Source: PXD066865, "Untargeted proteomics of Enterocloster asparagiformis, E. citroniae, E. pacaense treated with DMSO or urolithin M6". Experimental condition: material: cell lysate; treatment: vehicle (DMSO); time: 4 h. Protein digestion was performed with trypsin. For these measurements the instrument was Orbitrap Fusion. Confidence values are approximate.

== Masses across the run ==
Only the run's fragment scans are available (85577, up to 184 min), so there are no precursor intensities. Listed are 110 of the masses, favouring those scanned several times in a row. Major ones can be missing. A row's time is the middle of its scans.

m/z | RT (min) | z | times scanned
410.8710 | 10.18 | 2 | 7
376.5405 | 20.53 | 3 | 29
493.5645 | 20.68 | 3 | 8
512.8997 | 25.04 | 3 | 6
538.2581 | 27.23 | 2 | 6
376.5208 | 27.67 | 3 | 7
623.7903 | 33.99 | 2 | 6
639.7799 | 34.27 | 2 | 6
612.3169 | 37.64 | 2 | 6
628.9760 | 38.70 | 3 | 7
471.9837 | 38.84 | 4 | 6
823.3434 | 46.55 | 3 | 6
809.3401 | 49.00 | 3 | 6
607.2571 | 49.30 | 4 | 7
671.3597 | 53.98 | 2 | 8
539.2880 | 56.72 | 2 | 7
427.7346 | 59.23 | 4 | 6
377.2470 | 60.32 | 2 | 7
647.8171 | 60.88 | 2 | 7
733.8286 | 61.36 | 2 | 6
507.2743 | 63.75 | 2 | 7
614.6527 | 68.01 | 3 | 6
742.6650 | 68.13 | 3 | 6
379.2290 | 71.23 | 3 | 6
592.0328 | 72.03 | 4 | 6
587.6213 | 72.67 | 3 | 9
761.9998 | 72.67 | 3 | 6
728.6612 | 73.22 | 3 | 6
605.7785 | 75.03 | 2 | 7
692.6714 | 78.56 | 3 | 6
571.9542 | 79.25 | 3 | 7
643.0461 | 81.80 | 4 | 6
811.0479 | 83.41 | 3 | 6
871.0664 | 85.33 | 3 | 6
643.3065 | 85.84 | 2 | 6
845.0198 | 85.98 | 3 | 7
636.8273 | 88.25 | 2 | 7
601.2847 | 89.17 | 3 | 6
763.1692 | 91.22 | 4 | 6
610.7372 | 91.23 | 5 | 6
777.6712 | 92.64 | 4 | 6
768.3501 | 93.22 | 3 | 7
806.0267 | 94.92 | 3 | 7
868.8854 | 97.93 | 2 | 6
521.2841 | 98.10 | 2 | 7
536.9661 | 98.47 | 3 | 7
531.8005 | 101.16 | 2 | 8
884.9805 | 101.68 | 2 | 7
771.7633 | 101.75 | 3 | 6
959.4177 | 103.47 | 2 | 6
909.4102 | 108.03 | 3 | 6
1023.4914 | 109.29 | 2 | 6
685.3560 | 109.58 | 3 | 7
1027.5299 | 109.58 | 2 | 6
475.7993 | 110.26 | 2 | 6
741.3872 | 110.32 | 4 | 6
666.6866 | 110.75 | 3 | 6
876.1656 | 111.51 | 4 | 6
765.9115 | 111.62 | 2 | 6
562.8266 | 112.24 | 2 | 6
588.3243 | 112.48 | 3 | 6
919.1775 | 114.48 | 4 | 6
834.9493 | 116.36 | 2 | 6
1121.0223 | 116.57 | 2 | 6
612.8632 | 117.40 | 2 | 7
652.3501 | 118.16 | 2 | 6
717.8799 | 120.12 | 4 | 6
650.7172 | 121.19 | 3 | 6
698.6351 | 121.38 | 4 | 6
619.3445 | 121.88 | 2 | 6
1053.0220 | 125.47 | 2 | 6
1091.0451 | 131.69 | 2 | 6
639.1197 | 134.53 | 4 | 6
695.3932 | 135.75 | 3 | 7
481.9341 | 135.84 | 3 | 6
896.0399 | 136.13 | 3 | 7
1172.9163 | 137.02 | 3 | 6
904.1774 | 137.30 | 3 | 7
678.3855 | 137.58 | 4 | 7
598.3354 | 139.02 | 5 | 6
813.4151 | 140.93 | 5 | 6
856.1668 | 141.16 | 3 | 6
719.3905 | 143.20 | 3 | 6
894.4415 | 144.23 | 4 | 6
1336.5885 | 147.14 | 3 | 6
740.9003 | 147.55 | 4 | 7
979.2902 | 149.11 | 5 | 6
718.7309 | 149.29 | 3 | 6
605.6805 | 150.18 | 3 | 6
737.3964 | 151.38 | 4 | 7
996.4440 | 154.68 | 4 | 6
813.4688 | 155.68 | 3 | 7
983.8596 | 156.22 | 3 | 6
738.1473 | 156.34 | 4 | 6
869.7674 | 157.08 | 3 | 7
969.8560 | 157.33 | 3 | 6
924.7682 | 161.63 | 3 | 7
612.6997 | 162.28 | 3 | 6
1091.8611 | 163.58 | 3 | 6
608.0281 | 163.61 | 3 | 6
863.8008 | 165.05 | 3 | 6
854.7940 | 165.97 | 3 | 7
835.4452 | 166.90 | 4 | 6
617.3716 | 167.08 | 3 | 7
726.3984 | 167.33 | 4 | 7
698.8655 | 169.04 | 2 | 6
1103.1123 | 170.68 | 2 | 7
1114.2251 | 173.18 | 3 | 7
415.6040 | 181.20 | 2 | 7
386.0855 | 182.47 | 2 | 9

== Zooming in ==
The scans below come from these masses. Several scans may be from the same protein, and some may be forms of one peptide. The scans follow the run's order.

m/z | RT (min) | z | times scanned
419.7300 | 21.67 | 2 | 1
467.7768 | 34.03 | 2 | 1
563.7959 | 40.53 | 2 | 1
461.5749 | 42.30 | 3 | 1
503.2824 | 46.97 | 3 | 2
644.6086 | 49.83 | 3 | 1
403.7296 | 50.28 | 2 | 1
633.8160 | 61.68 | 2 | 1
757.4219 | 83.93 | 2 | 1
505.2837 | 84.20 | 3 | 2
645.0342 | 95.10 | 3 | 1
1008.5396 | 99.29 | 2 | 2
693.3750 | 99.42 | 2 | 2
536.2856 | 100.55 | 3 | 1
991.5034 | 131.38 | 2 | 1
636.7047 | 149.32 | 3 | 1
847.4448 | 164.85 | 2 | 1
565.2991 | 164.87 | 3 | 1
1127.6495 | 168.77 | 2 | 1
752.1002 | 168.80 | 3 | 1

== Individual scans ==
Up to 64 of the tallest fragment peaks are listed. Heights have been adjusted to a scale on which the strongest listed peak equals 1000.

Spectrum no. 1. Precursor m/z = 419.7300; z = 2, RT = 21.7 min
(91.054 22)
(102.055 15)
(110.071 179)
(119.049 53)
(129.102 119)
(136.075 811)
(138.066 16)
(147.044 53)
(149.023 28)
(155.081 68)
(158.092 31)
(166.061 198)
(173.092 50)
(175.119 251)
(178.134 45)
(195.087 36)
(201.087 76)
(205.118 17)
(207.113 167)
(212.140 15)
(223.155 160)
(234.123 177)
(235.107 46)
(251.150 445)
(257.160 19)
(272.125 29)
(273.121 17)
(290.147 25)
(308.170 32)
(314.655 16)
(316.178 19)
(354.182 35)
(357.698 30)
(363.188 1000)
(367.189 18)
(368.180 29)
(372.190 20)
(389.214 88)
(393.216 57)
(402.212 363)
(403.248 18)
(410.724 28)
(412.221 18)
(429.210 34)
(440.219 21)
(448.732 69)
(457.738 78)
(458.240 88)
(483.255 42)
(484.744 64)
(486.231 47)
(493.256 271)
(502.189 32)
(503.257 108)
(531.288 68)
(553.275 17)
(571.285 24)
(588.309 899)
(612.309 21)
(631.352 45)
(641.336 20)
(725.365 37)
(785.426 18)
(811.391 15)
Fragment matches: 175.119 y_1, 531.288 y_5, 588.309 y_6, 725.365 y_7, 363.188 y_7^2, 251.150 b_2, 308.170 b_3, 158.092 y_1-NH3, 257.160 y_2-NH3, 571.285 y_6-NH3, 354.182 y_7-H2O^2, 223.155 a_2, 410.724 p-H2O^2, 195.087 internal-HG, 102.055 immonium E, 110.071 immonium H
Top hit: LHGEGAVR (55%)

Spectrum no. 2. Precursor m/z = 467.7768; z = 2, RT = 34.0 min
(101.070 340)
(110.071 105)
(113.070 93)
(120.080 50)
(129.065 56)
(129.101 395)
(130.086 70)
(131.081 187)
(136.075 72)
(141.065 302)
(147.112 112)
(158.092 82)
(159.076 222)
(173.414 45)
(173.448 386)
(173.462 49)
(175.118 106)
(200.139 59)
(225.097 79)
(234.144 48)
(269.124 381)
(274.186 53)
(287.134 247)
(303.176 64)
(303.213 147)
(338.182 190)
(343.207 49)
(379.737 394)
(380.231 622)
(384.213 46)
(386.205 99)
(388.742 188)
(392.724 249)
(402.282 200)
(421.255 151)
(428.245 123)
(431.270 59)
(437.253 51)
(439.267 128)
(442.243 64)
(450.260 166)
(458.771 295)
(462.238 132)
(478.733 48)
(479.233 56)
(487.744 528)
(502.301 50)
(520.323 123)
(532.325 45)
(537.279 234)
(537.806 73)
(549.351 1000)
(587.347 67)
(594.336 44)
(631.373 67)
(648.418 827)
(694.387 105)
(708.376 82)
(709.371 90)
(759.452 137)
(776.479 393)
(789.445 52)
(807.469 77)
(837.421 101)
Fragment matches: 147.112 y_1, 303.213 y_2, 402.282 y_3, 549.351 y_4, 648.418 y_5, 776.479 y_6, 388.742 y_6^2, 439.267 y_7^2, 159.076 b_2, 287.134 b_3, 386.205 b_4, 129.101 y_1-H2O, 130.086 y_1-NH3, 532.325 y_4-NH3, 759.452 y_6-NH3, 380.231 y_6-NH3^2, 141.065 b_2-H2O, 269.124 b_3-H2O, 131.081 a_2, 458.771 p-H2O^2, 101.070 immonium Q, 120.080 immonium F
Top hit: GTQVFVRK (99%)
Another precursor seems to contribute: ESIVHENYKQR, charge 3, m/z 468.24; its peaks: 175.118 y_1, 303.176 y_2, 431.270 y_3, 594.336 y_4, 708.376 y_5, 837.421 y_6

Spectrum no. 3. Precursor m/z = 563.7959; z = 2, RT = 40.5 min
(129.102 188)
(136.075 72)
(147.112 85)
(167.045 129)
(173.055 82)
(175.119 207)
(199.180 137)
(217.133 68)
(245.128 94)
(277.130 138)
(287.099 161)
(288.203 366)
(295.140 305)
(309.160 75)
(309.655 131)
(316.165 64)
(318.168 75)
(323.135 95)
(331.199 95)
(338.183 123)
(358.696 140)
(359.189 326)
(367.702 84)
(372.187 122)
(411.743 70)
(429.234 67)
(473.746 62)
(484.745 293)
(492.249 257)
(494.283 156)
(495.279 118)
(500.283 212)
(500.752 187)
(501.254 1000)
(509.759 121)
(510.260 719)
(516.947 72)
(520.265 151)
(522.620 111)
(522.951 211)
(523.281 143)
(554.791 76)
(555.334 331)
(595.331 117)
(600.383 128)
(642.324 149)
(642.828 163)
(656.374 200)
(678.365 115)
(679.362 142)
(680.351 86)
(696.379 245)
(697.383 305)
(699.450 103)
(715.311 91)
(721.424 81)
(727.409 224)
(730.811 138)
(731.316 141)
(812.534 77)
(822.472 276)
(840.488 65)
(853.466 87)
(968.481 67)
Fragment matches: 147.112 y_1, 555.334 y_5, 656.374 y_6, 727.409 y_7, 840.488 y_8, 287.099 b_4, 129.102 y_1-H2O, 822.472 y_8-H2O, 411.743 y_8-H2O^2, 554.791 p-H2O^2
Top hit: GGGDLATGTIHK (90%)

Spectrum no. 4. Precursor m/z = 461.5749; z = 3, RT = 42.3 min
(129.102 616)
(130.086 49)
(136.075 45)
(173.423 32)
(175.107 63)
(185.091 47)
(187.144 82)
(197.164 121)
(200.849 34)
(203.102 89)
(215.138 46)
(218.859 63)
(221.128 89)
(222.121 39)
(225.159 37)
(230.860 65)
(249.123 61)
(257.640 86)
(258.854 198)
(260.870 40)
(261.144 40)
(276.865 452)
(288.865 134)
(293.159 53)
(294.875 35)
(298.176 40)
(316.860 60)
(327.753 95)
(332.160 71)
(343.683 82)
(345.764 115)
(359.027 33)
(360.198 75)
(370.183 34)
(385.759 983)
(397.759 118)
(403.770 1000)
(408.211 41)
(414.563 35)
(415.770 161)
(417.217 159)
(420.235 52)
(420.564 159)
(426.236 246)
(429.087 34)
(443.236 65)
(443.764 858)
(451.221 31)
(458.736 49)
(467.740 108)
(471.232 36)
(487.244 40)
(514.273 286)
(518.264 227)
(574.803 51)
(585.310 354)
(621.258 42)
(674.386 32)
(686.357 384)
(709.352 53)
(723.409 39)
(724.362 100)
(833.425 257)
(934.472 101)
Fragment matches: none made
Top hit: no reliable match

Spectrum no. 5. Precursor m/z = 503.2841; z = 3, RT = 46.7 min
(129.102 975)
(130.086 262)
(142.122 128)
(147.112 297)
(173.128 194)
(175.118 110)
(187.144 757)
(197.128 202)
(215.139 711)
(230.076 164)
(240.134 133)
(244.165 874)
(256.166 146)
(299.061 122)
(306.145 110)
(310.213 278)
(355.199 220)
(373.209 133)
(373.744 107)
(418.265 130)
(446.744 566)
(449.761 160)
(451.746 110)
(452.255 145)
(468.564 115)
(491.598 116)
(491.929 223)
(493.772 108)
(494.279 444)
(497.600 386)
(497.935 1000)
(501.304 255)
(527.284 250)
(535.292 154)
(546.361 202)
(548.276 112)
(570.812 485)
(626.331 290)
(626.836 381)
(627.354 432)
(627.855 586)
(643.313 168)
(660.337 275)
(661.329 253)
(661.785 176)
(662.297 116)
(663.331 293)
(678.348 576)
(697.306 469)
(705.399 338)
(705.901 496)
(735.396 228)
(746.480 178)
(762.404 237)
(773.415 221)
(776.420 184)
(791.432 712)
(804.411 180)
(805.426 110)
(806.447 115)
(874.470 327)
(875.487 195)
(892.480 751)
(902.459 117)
Fragment matches: none made
Top hit: unidentified

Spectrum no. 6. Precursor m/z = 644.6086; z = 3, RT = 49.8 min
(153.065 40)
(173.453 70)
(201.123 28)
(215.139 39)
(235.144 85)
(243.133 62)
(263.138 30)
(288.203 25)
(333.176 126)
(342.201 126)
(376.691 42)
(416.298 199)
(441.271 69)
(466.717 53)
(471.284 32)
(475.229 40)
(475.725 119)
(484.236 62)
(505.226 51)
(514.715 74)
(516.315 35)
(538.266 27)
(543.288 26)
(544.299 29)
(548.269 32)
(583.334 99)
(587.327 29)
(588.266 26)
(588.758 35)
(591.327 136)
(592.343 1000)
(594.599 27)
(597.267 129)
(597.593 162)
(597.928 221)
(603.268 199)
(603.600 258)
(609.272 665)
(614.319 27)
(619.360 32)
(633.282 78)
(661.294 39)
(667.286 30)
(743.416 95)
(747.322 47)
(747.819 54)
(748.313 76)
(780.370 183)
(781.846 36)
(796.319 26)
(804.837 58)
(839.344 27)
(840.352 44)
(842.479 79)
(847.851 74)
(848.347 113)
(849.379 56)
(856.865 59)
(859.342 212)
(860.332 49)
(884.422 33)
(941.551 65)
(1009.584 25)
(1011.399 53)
Fragment matches: none made
Top hit: unidentified

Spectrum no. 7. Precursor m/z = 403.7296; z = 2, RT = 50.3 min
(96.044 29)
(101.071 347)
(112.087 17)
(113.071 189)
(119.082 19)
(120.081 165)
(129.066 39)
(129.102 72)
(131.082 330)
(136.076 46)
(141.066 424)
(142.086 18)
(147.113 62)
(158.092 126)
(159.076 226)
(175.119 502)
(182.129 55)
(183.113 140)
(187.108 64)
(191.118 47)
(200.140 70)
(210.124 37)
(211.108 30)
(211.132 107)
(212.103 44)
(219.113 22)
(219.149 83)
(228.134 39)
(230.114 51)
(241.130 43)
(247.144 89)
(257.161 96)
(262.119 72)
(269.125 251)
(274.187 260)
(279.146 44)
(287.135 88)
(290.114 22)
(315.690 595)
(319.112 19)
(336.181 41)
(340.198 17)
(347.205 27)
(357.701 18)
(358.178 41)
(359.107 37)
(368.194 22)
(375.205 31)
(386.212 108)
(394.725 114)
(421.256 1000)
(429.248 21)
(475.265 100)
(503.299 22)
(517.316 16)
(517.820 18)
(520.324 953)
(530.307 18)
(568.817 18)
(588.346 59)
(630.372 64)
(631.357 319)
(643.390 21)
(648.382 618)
Relative to scan 2, this peptide measures about 128.09 Da lighter. Shared peaks include that scan's b_2 and b_3. Shifted by that mass: that scan's y_2 to 175.119 (y_1 here), y_3 to 274.187 (y_2 here), y_4 to 421.256 (y_3 here), y_5 to 520.324 (y_4 here), y_6 to 648.382 (y_5 here).
Fragment matches: 175.119 y_1, 274.187 y_2, 421.256 y_3, 520.324 y_4, 648.382 y_5, 159.076 b_2, 287.135 b_3, 158.092 y_1-NH3, 257.161 y_2-NH3, 503.299 y_4-NH3, 631.357 y_5-NH3, 141.066 b_2-H2O, 269.125 b_3-H2O, 368.194 b_4-H2O, 131.082 a_2, 394.725 p-H2O^2, 200.140 internal-QV-CO, 212.103 internal-TQ-H2O, 219.149 internal-VF-CO, 228.134 internal-QV, 230.114 internal-TQ, 247.144 internal-VF, 375.205 internal-QVF, 101.071 immonium Q, 112.087 immonium R-NH3, 120.081 immonium F
Top hit: GTQVFVR (90%)

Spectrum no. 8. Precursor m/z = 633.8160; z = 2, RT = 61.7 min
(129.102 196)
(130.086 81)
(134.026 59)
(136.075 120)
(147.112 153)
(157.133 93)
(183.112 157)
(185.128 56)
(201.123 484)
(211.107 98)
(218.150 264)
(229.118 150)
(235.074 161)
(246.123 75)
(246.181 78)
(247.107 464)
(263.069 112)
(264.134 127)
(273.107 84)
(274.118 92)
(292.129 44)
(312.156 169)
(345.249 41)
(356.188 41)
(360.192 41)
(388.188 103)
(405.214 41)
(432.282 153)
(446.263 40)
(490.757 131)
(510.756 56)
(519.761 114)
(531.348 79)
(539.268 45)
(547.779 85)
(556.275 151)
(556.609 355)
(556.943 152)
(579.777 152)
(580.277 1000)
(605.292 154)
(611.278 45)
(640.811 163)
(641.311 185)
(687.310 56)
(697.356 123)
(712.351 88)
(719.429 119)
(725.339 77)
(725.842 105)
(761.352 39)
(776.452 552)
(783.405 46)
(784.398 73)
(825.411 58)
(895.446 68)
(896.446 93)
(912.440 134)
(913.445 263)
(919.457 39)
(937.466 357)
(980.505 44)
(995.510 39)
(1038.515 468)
Fragment matches: 147.112 y_1, 246.181 y_2, 345.249 y_3, 432.282 y_4, 531.348 y_5, 719.429 y_7, 776.452 y_8, 937.466 y_9, 1038.515 y_10, 519.761 y_10^2, 229.118 b_2, 129.102 y_1-H2O, 130.086 y_1-NH3, 919.457 y_9-H2O, 510.756 y_10-H2O^2, 211.107 b_2-H2O, 312.156 b_3-H2O, 201.123 a_2
Top hit: EVTC[+58.0055]GSTVSVVK (90%)

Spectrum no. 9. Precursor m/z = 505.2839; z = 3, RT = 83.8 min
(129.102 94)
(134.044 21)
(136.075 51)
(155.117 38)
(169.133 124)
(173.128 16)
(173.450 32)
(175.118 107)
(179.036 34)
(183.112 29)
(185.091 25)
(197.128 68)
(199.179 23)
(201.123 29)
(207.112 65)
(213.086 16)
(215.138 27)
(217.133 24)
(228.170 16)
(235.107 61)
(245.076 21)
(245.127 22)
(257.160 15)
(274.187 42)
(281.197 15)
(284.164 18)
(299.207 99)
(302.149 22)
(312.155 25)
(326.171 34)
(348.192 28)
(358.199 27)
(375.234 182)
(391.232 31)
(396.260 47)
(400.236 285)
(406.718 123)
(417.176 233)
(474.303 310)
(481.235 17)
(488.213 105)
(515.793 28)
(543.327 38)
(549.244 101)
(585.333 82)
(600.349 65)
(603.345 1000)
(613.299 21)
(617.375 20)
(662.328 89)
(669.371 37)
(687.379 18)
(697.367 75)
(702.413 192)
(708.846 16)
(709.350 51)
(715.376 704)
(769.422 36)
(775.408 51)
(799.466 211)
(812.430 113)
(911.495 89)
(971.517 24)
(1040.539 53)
Fragment matches: 175.118 y_1, 274.187 y_2, 375.234 y_3, 474.303 y_4, 603.345 y_5, 702.413 y_6, 799.466 y_7, 400.236 y_7^2, 971.517 y_9, 228.170 b_2, 299.207 b_3, 396.260 b_4, 543.327 b_5, 600.349 b_6, 715.376 b_7, 812.430 b_8, 406.718 b_8^2, 911.495 b_9, 1040.539 b_10, 257.160 y_2-NH3, 585.333 y_5-H2O, 391.232 y_7-H2O^2, 281.197 b_3-H2O, 697.367 b_7-H2O, 687.379 a_7, 169.133 internal-PV-CO, 173.128 internal-VT-CO, 183.112 internal-VT-H2O, 185.091 internal-DP-CO, 197.128 internal-PV, 201.123 internal-VT, 213.086 internal-DP, 217.133 internal-PF-CO, 245.127 internal-PF, 302.149 internal-PFG, 312.155 internal-DPV, 326.171 internal-PVE, 417.176 internal-PFGD, 613.299 internal-PFGDPV
Top hit: KVAPFGDPVEVTVR (99%)

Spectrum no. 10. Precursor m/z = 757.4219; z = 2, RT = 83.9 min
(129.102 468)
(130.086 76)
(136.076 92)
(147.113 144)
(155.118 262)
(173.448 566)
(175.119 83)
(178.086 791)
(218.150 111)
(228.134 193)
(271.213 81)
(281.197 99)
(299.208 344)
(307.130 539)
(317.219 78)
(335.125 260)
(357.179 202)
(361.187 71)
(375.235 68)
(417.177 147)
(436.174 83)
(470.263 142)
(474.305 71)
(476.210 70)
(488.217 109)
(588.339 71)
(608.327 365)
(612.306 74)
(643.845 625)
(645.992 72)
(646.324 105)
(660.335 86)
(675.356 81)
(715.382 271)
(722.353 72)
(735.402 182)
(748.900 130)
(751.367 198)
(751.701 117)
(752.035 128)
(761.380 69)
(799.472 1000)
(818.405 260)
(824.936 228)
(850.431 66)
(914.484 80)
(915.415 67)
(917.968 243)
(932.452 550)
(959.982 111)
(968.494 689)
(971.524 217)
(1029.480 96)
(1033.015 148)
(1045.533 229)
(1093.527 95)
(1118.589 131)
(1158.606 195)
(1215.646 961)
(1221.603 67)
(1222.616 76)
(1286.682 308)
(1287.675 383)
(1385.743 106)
Same neutral mass as scan 9, in a different charge state and at about the same time. Recurring here: scan 9's b_3, b_7, y_1, y_3, y_4, y_7 and y_9.
Fragment matches: 175.119 y_1, 375.235 y_3, 474.305 y_4, 799.472 y_7, 971.524 y_9, 1118.589 y_10, 1215.646 y_11, 608.327 y_11^2, 1286.682 y_12, 643.845 y_12^2, 1385.743 y_13, 299.208 b_3, 715.382 b_7, 281.197 b_3-H2O, 271.213 a_3, 417.177 internal-PFGD, 1287.675 y_12 M+1
Top hit: KVAPFGDPVEVTVR (99%)
Another precursor seems to contribute: VQELLNGTAIDEGR, charge 2, m/z 757.89; its peaks: 228.134 b_2, 357.179 b_3, 361.187 y_3, 470.263 b_4, 476.210 y_4, 660.335 y_6, 761.380 y_7, 818.405 y_8, 932.452 y_9, 1045.533 y_10

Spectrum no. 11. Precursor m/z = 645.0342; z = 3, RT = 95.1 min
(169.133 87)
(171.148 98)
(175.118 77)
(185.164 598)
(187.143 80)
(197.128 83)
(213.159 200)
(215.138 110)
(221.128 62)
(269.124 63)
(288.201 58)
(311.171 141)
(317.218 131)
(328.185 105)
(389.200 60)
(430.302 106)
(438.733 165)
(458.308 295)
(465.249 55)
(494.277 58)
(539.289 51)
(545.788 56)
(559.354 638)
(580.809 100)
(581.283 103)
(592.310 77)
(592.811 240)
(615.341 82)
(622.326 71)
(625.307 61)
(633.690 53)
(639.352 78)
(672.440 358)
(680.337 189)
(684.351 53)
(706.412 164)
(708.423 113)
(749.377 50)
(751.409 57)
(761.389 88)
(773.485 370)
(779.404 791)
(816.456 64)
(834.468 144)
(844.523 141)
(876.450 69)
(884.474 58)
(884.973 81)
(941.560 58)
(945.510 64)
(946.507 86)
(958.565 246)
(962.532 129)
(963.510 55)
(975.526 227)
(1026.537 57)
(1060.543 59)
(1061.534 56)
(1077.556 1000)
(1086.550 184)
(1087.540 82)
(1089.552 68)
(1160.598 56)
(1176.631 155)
Fragment matches: 175.118 y_1, 288.201 y_2, 458.308 y_4, 559.354 y_5, 672.440 y_6, 773.485 y_7, 844.523 y_8, 958.565 y_9, 494.277 b_5, 680.337 b_7, 779.404 b_8, 876.450 b_9, 438.733 b_9^2, 975.526 b_10, 1089.552 b_11, 1160.598 b_12, 580.809 b_12^2, 941.560 y_9-NH3, 761.389 b_8-H2O, 622.326 b_13-H2O^2, 171.148 a_2, 751.409 a_8, 639.352 p-NH3^3, 169.133 internal-VP-CO, 187.143 internal-TL-CO, 197.128 internal-VP, 215.138 internal-TL, 311.171 internal-PVN
Top hit: VVTGHGEVPVNATLTGIIR (99%)
Another precursor seems to contribute: IVDQQFEIGLK, charge 2, m/z 645.36; its peaks: 213.159 b_2, 317.218 y_3, 328.185 b_3, 430.302 y_4, 706.412 y_6, 834.468 y_7, 962.532 y_8, 1077.556 y_9

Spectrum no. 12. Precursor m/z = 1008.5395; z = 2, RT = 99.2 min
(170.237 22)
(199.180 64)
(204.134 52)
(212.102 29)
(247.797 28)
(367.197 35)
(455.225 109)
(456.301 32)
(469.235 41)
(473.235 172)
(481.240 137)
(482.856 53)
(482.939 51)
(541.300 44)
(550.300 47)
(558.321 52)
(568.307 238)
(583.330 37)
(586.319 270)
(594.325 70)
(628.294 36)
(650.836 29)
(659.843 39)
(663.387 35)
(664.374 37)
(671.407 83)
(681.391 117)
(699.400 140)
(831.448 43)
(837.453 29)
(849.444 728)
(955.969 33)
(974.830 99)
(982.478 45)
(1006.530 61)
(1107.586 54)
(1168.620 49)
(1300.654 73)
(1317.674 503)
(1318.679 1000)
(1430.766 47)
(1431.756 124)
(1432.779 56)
Fragment matches: 204.134 y_2, 367.197 y_3, 481.240 y_5, 594.325 y_6, 849.444 y_9, 1317.674 y_14, 1430.766 y_15, 586.319 b_7, 699.400 b_8, 1300.654 y_14-NH3, 650.836 y_14-NH3^2, 568.307 b_7-H2O, 681.391 b_8-H2O, 199.180 a_2, 558.321 a_7, 671.407 a_8, 212.102 internal-PN
Top hit: IIGSGSALPNTGVPGTIGGYGK (90%)

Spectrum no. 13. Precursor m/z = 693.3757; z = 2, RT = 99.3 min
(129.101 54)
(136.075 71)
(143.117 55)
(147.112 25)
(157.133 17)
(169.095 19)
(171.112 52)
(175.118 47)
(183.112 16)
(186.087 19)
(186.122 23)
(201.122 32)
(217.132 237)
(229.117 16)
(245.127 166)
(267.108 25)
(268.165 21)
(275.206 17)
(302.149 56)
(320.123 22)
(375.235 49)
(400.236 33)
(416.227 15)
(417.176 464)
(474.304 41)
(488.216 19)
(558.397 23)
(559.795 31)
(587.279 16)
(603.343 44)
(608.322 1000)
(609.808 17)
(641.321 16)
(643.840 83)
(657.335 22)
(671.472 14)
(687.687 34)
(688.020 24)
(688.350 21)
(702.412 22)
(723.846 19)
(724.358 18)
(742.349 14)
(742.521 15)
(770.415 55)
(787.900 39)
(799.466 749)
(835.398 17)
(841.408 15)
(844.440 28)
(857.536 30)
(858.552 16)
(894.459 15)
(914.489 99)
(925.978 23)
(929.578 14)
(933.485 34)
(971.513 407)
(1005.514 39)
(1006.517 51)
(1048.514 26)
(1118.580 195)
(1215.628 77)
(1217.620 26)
Relative to scan 10, this peptide measures about 128.09 Da lighter. Recurring here: that scan's y_3, y_4, y_7, y_9, y_10, y_11, y_11^2 and y_12^2. Moved by the same mass: that scan's b_3 to 171.112 (b_2 here), b_7 to 587.279 (b_6 here).
Fragment matches: 175.118 y_1, 375.235 y_3, 474.304 y_4, 603.343 y_5, 702.412 y_6, 799.466 y_7, 400.236 y_7^2, 914.489 y_8, 971.513 y_9, 1118.580 y_10, 559.795 y_10^2, 1215.628 y_11, 608.322 y_11^2, 643.840 y_12^2, 171.112 b_2, 268.165 b_3, 587.279 b_6, 143.117 a_2, 169.095 internal-AP, 183.112 internal-VT-H2O, 201.122 internal-VT, 217.132 internal-PF-CO, 229.117 internal-VE, 245.127 internal-PF, 302.149 internal-PFG, 320.123 internal-FGD, 417.176 internal-PFGD
Top hit: VAPFGDPVEVTVR (99%)

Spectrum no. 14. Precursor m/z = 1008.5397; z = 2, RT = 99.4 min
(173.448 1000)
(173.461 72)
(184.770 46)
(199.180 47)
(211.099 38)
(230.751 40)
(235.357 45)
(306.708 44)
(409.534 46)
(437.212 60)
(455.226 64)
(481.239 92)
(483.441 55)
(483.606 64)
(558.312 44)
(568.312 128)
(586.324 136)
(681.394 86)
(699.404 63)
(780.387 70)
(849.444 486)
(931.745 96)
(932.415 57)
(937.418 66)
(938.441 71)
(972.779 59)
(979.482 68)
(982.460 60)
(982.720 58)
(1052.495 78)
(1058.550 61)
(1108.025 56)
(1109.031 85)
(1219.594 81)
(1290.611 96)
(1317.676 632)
Same precursor as scan 12 and at about the same time. Shared peaks include scan 12's b_8, y_5, y_9 and y_14.
Fragment matches: 481.239 y_5, 849.444 y_9, 1317.676 y_14, 699.404 b_8, 568.312 b_7-H2O, 681.394 b_8-H2O, 199.180 a_2
Top hit: IIGSGSALPNTGVPGTIGGYGK (60%)

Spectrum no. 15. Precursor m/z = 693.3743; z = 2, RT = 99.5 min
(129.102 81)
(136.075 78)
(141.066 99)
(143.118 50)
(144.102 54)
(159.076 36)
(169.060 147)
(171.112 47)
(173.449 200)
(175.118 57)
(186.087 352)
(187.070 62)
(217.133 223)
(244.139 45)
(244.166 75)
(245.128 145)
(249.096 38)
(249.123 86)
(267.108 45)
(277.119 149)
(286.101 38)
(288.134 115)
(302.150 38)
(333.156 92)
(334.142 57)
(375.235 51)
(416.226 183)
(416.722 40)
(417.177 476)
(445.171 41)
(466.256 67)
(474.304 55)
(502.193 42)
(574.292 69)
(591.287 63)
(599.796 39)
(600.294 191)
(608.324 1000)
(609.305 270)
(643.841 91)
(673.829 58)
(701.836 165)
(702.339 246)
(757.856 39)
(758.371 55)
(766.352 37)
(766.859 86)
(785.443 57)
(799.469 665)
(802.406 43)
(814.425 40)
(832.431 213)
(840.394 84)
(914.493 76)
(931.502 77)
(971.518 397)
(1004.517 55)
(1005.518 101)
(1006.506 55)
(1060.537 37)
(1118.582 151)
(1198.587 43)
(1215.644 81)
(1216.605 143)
Same precursor as scan 13 and at about the same time. The peaks in common include that scan's y_4, y_7, y_8, y_9, y_10, y_11, y_11^2 and y_12^2.
Fragment matches: 175.118 y_1, 375.235 y_3, 474.304 y_4, 799.469 y_7, 914.493 y_8, 971.518 y_9, 1118.582 y_10, 1215.644 y_11, 608.324 y_11^2, 643.841 y_12^2, 171.112 b_2, 143.118 a_2, 302.150 internal-PFG, 417.177 internal-PFGD
Top hit: VAPFGDPVEVTVR (99%)

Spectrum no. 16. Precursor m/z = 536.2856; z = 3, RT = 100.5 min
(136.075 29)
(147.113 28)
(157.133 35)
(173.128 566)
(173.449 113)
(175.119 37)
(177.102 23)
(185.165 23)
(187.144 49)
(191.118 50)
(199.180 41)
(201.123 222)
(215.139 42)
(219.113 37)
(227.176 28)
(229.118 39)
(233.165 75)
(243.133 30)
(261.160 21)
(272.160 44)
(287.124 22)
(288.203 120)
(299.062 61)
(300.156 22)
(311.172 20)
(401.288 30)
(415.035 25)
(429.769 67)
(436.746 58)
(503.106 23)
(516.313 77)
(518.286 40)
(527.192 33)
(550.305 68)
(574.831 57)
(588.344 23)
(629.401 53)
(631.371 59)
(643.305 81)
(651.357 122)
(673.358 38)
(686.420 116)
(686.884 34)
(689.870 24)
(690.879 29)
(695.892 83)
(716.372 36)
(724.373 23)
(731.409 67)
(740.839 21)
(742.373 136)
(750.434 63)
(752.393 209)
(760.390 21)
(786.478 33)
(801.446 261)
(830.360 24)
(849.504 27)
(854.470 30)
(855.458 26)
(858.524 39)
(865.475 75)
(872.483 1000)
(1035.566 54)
Fragment matches: 175.119 y_1, 288.203 y_2, 752.393 y_6, 865.475 y_7, 643.305 b_6, 742.373 b_7, 855.458 b_8, 673.358 y_12-H2O^2
Top hit: DKVGDQVITTFDLR (95%)
Another precursor seems to contribute: FAELLGEVVTSSTKK, charge 3, m/z 536.97; its peaks: 147.113 y_1, 219.113 b_2, 750.434 y_7, 760.390 b_7, 849.504 y_8, 1035.566 y_10

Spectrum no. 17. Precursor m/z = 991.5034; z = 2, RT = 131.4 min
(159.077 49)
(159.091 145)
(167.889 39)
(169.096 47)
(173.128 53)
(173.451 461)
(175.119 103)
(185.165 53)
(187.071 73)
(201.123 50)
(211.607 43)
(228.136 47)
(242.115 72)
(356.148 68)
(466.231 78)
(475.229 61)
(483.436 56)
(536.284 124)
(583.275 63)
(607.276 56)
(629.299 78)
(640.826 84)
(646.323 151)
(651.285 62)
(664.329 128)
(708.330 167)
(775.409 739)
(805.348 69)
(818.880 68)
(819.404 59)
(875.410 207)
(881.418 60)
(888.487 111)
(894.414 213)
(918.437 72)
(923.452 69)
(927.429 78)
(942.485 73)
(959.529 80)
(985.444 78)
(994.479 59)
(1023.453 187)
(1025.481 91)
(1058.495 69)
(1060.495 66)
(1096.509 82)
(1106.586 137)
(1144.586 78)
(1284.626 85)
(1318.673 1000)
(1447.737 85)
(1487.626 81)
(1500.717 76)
Fragment matches: 175.119 y_1, 775.409 y_6, 888.487 y_7, 959.529 y_8, 1318.673 y_11, 664.329 b_6, 646.323 b_6-H2O
Top hit: LTGTYQPDFAIPFQIDR (90%)

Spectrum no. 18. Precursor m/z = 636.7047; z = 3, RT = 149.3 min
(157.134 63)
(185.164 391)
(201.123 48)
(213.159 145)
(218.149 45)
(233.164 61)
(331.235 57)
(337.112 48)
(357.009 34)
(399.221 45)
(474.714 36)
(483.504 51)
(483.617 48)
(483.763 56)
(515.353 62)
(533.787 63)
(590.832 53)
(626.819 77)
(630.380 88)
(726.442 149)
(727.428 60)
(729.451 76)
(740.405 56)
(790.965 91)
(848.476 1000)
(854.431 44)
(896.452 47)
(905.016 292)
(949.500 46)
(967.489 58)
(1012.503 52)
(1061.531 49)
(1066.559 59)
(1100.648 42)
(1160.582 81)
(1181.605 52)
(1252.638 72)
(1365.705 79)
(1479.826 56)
Fragment matches: 218.149 y_2, 331.235 y_3, 515.353 y_5, 630.380 y_6, 729.451 y_7, 726.442 y_13^2, 790.965 y_14^2, 848.476 y_15^2, 905.016 y_16^2, 213.159 b_2, 1066.559 b_9, 533.787 b_9^2, 201.123 y_2-NH3, 185.164 a_2, 399.221 internal-ALVD
Top hit: VLDEVRPWALVDAILAK (99%)

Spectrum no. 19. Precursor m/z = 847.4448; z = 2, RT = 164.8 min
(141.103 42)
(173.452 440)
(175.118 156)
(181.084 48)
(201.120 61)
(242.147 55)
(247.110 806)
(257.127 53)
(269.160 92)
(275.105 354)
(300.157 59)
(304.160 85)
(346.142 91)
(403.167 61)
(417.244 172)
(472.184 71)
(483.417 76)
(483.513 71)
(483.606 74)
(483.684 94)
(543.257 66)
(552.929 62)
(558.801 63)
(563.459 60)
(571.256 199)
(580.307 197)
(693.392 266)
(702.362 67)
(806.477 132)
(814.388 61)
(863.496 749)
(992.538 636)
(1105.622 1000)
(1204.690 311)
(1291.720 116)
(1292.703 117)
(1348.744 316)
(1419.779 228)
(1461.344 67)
Fragment matches: 175.118 y_1, 304.160 y_2, 417.244 y_3, 580.307 y_4, 693.392 y_5, 806.477 y_6, 863.496 y_7, 992.538 y_8, 1105.622 y_9, 1204.690 y_10, 1291.720 y_11, 1348.744 y_12, 1419.779 y_13, 275.105 b_2, 346.142 b_3, 403.167 b_4, 472.184 b_5-H2O, 571.256 b_6-H2O, 247.110 a_2, 242.147 internal-IAG
Top hit: C[+58.0055]IAGSVLEGLLYLER (90%)

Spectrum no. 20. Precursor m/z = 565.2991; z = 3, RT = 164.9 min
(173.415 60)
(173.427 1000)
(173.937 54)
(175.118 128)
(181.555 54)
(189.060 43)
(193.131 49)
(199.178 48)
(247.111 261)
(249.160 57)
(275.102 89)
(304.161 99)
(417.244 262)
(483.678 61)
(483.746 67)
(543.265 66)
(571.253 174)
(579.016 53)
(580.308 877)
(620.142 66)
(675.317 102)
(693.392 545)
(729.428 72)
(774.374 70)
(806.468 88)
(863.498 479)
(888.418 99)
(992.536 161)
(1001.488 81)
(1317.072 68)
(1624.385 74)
Same neutral mass as scan 19, in a different charge state and at about the same time. The peaks in common include that scan's y_1, y_2, y_3, y_4, y_5, y_6, y_7 and y_8.
Fragment matches: 175.118 y_1, 304.161 y_2, 417.244 y_3, 580.308 y_4, 693.392 y_5, 806.468 y_6, 863.498 y_7, 992.536 y_8, 275.102 b_2, 888.418 b_9, 1001.488 b_10, 571.253 b_6-H2O, 247.111 a_2
Top hit: C[+58.0055]IAGSVLEGLLYLER (90%)

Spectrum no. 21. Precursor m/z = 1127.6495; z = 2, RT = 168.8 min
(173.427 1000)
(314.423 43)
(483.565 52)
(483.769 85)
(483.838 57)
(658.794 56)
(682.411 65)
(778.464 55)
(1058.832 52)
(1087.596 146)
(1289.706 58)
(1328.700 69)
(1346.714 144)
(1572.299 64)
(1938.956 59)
Fragment matches: 1087.596 y_11, 1289.706 y_13, 1346.714 y_14, 682.411 b_6, 1328.700 y_14-H2O, 778.464 b_7-NH3
Top hit: VLNILELLGTTPSGLSLSDIAK (60%)

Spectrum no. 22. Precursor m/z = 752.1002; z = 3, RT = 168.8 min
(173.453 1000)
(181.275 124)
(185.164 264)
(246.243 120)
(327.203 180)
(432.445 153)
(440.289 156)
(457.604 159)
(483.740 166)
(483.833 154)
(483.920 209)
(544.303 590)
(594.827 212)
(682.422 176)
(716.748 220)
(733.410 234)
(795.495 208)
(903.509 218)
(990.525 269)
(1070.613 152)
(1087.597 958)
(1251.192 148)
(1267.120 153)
Fragment matches: 733.410 y_7, 903.509 y_9, 1087.597 y_11, 544.303 y_11^2, 594.827 y_12^2, 327.203 b_3, 440.289 b_4, 682.422 b_6, 795.495 b_7, 185.164 a_2
Top hit: VLNILELLGTTPSGLSLSDIAK (90%)

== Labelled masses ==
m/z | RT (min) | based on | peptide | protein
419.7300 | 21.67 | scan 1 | LHGEGAVR (uncertain) | FeoA domain protein (C0CYG0), if the peptide is right
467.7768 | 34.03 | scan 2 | GTQVFVRK | FeoA domain protein (C0CYG0)
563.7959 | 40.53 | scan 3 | GGGDLATGTIHK | Selenium-dependent molybdenum hydroxylase system protein, YqeB family (C0D2A2)
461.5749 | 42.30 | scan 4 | unknown | -
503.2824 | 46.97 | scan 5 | unknown | -
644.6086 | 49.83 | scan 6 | unknown | -
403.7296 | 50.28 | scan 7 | GTQVFVR | FeoA domain protein (C0CYG0)
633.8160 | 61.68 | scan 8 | EVTC[+58.0055]GSTVSVVK | FeoA domain protein (C0CYG0)
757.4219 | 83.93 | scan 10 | KVAPFGDPVEVTVR | FeoA domain protein (C0CYG0)
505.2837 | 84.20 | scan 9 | KVAPFGDPVEVTVR | FeoA domain protein (C0CYG0)
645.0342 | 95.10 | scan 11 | VVTGHGEVPVNATLTGIIR | Selenium-dependent molybdenum hydroxylase system protein, YqeB family (C0D2A2)
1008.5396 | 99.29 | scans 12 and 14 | IIGSGSALPNTGVPGTIGGYGK | Selenium-dependent molybdenum hydroxylase system protein, YqeB family (C0D2A2)
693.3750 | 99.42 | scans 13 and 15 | VAPFGDPVEVTVR | FeoA domain protein (C0CYG0)
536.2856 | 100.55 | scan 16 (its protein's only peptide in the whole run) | DKVGDQVITTFDLR | S-ribosylhomocysteine lyase (A0ABV1DA55) (rests on one peptide)
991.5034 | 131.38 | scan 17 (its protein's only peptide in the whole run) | LTGTYQPDFAIPFQIDR | TFIIB-type zinc ribbon-containing protein (C0DAT3) (rests on one peptide)
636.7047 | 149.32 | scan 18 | VLDEVRPWALVDAILAK | Selenium-dependent molybdenum hydroxylase system protein, YqeB family (C0D2A2)
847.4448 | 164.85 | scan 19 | C[+58.0055]IAGSVLEGLLYLER | Selenium-dependent molybdenum hydroxylase system protein, YqeB family (C0D2A2)
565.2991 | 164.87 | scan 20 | C[+58.0055]IAGSVLEGLLYLER | Selenium-dependent molybdenum hydroxylase system protein, YqeB family (C0D2A2)
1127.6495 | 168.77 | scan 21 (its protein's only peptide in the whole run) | VLNILELLGTTPSGLSLSDIAK (uncertain) | IclR family transcriptional regulator (A0ABV1DIS5), if the peptide is right (rests on one peptide)
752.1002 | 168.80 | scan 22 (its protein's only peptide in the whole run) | VLNILELLGTTPSGLSLSDIAK | IclR family transcriptional regulator (A0ABV1DIS5) (rests on one peptide)

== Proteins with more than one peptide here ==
- Scans 2, 7, 8, 9, 10, 13 and 15: 5 peptides of FeoA domain protein (CLOSTASPAR_02036, C0CYG0, [Clostridium] asparagiforme). These scans cover residues 6-17 and 36-56 of its 73 residues. Scan 1 may belong here too.
- Scans 3, 11, 12, 18, 19 and 20: 5 peptides of Selenium-dependent molybdenum hydroxylase system protein, YqeB family (CLOSTASPAR_03391, C0D2A2, [Clostridium] asparagiforme). These scans cover residues 12-23, 92-108, 149-170, 201-219 and 256-270 of its 273 residues. Scan 14 may belong here too.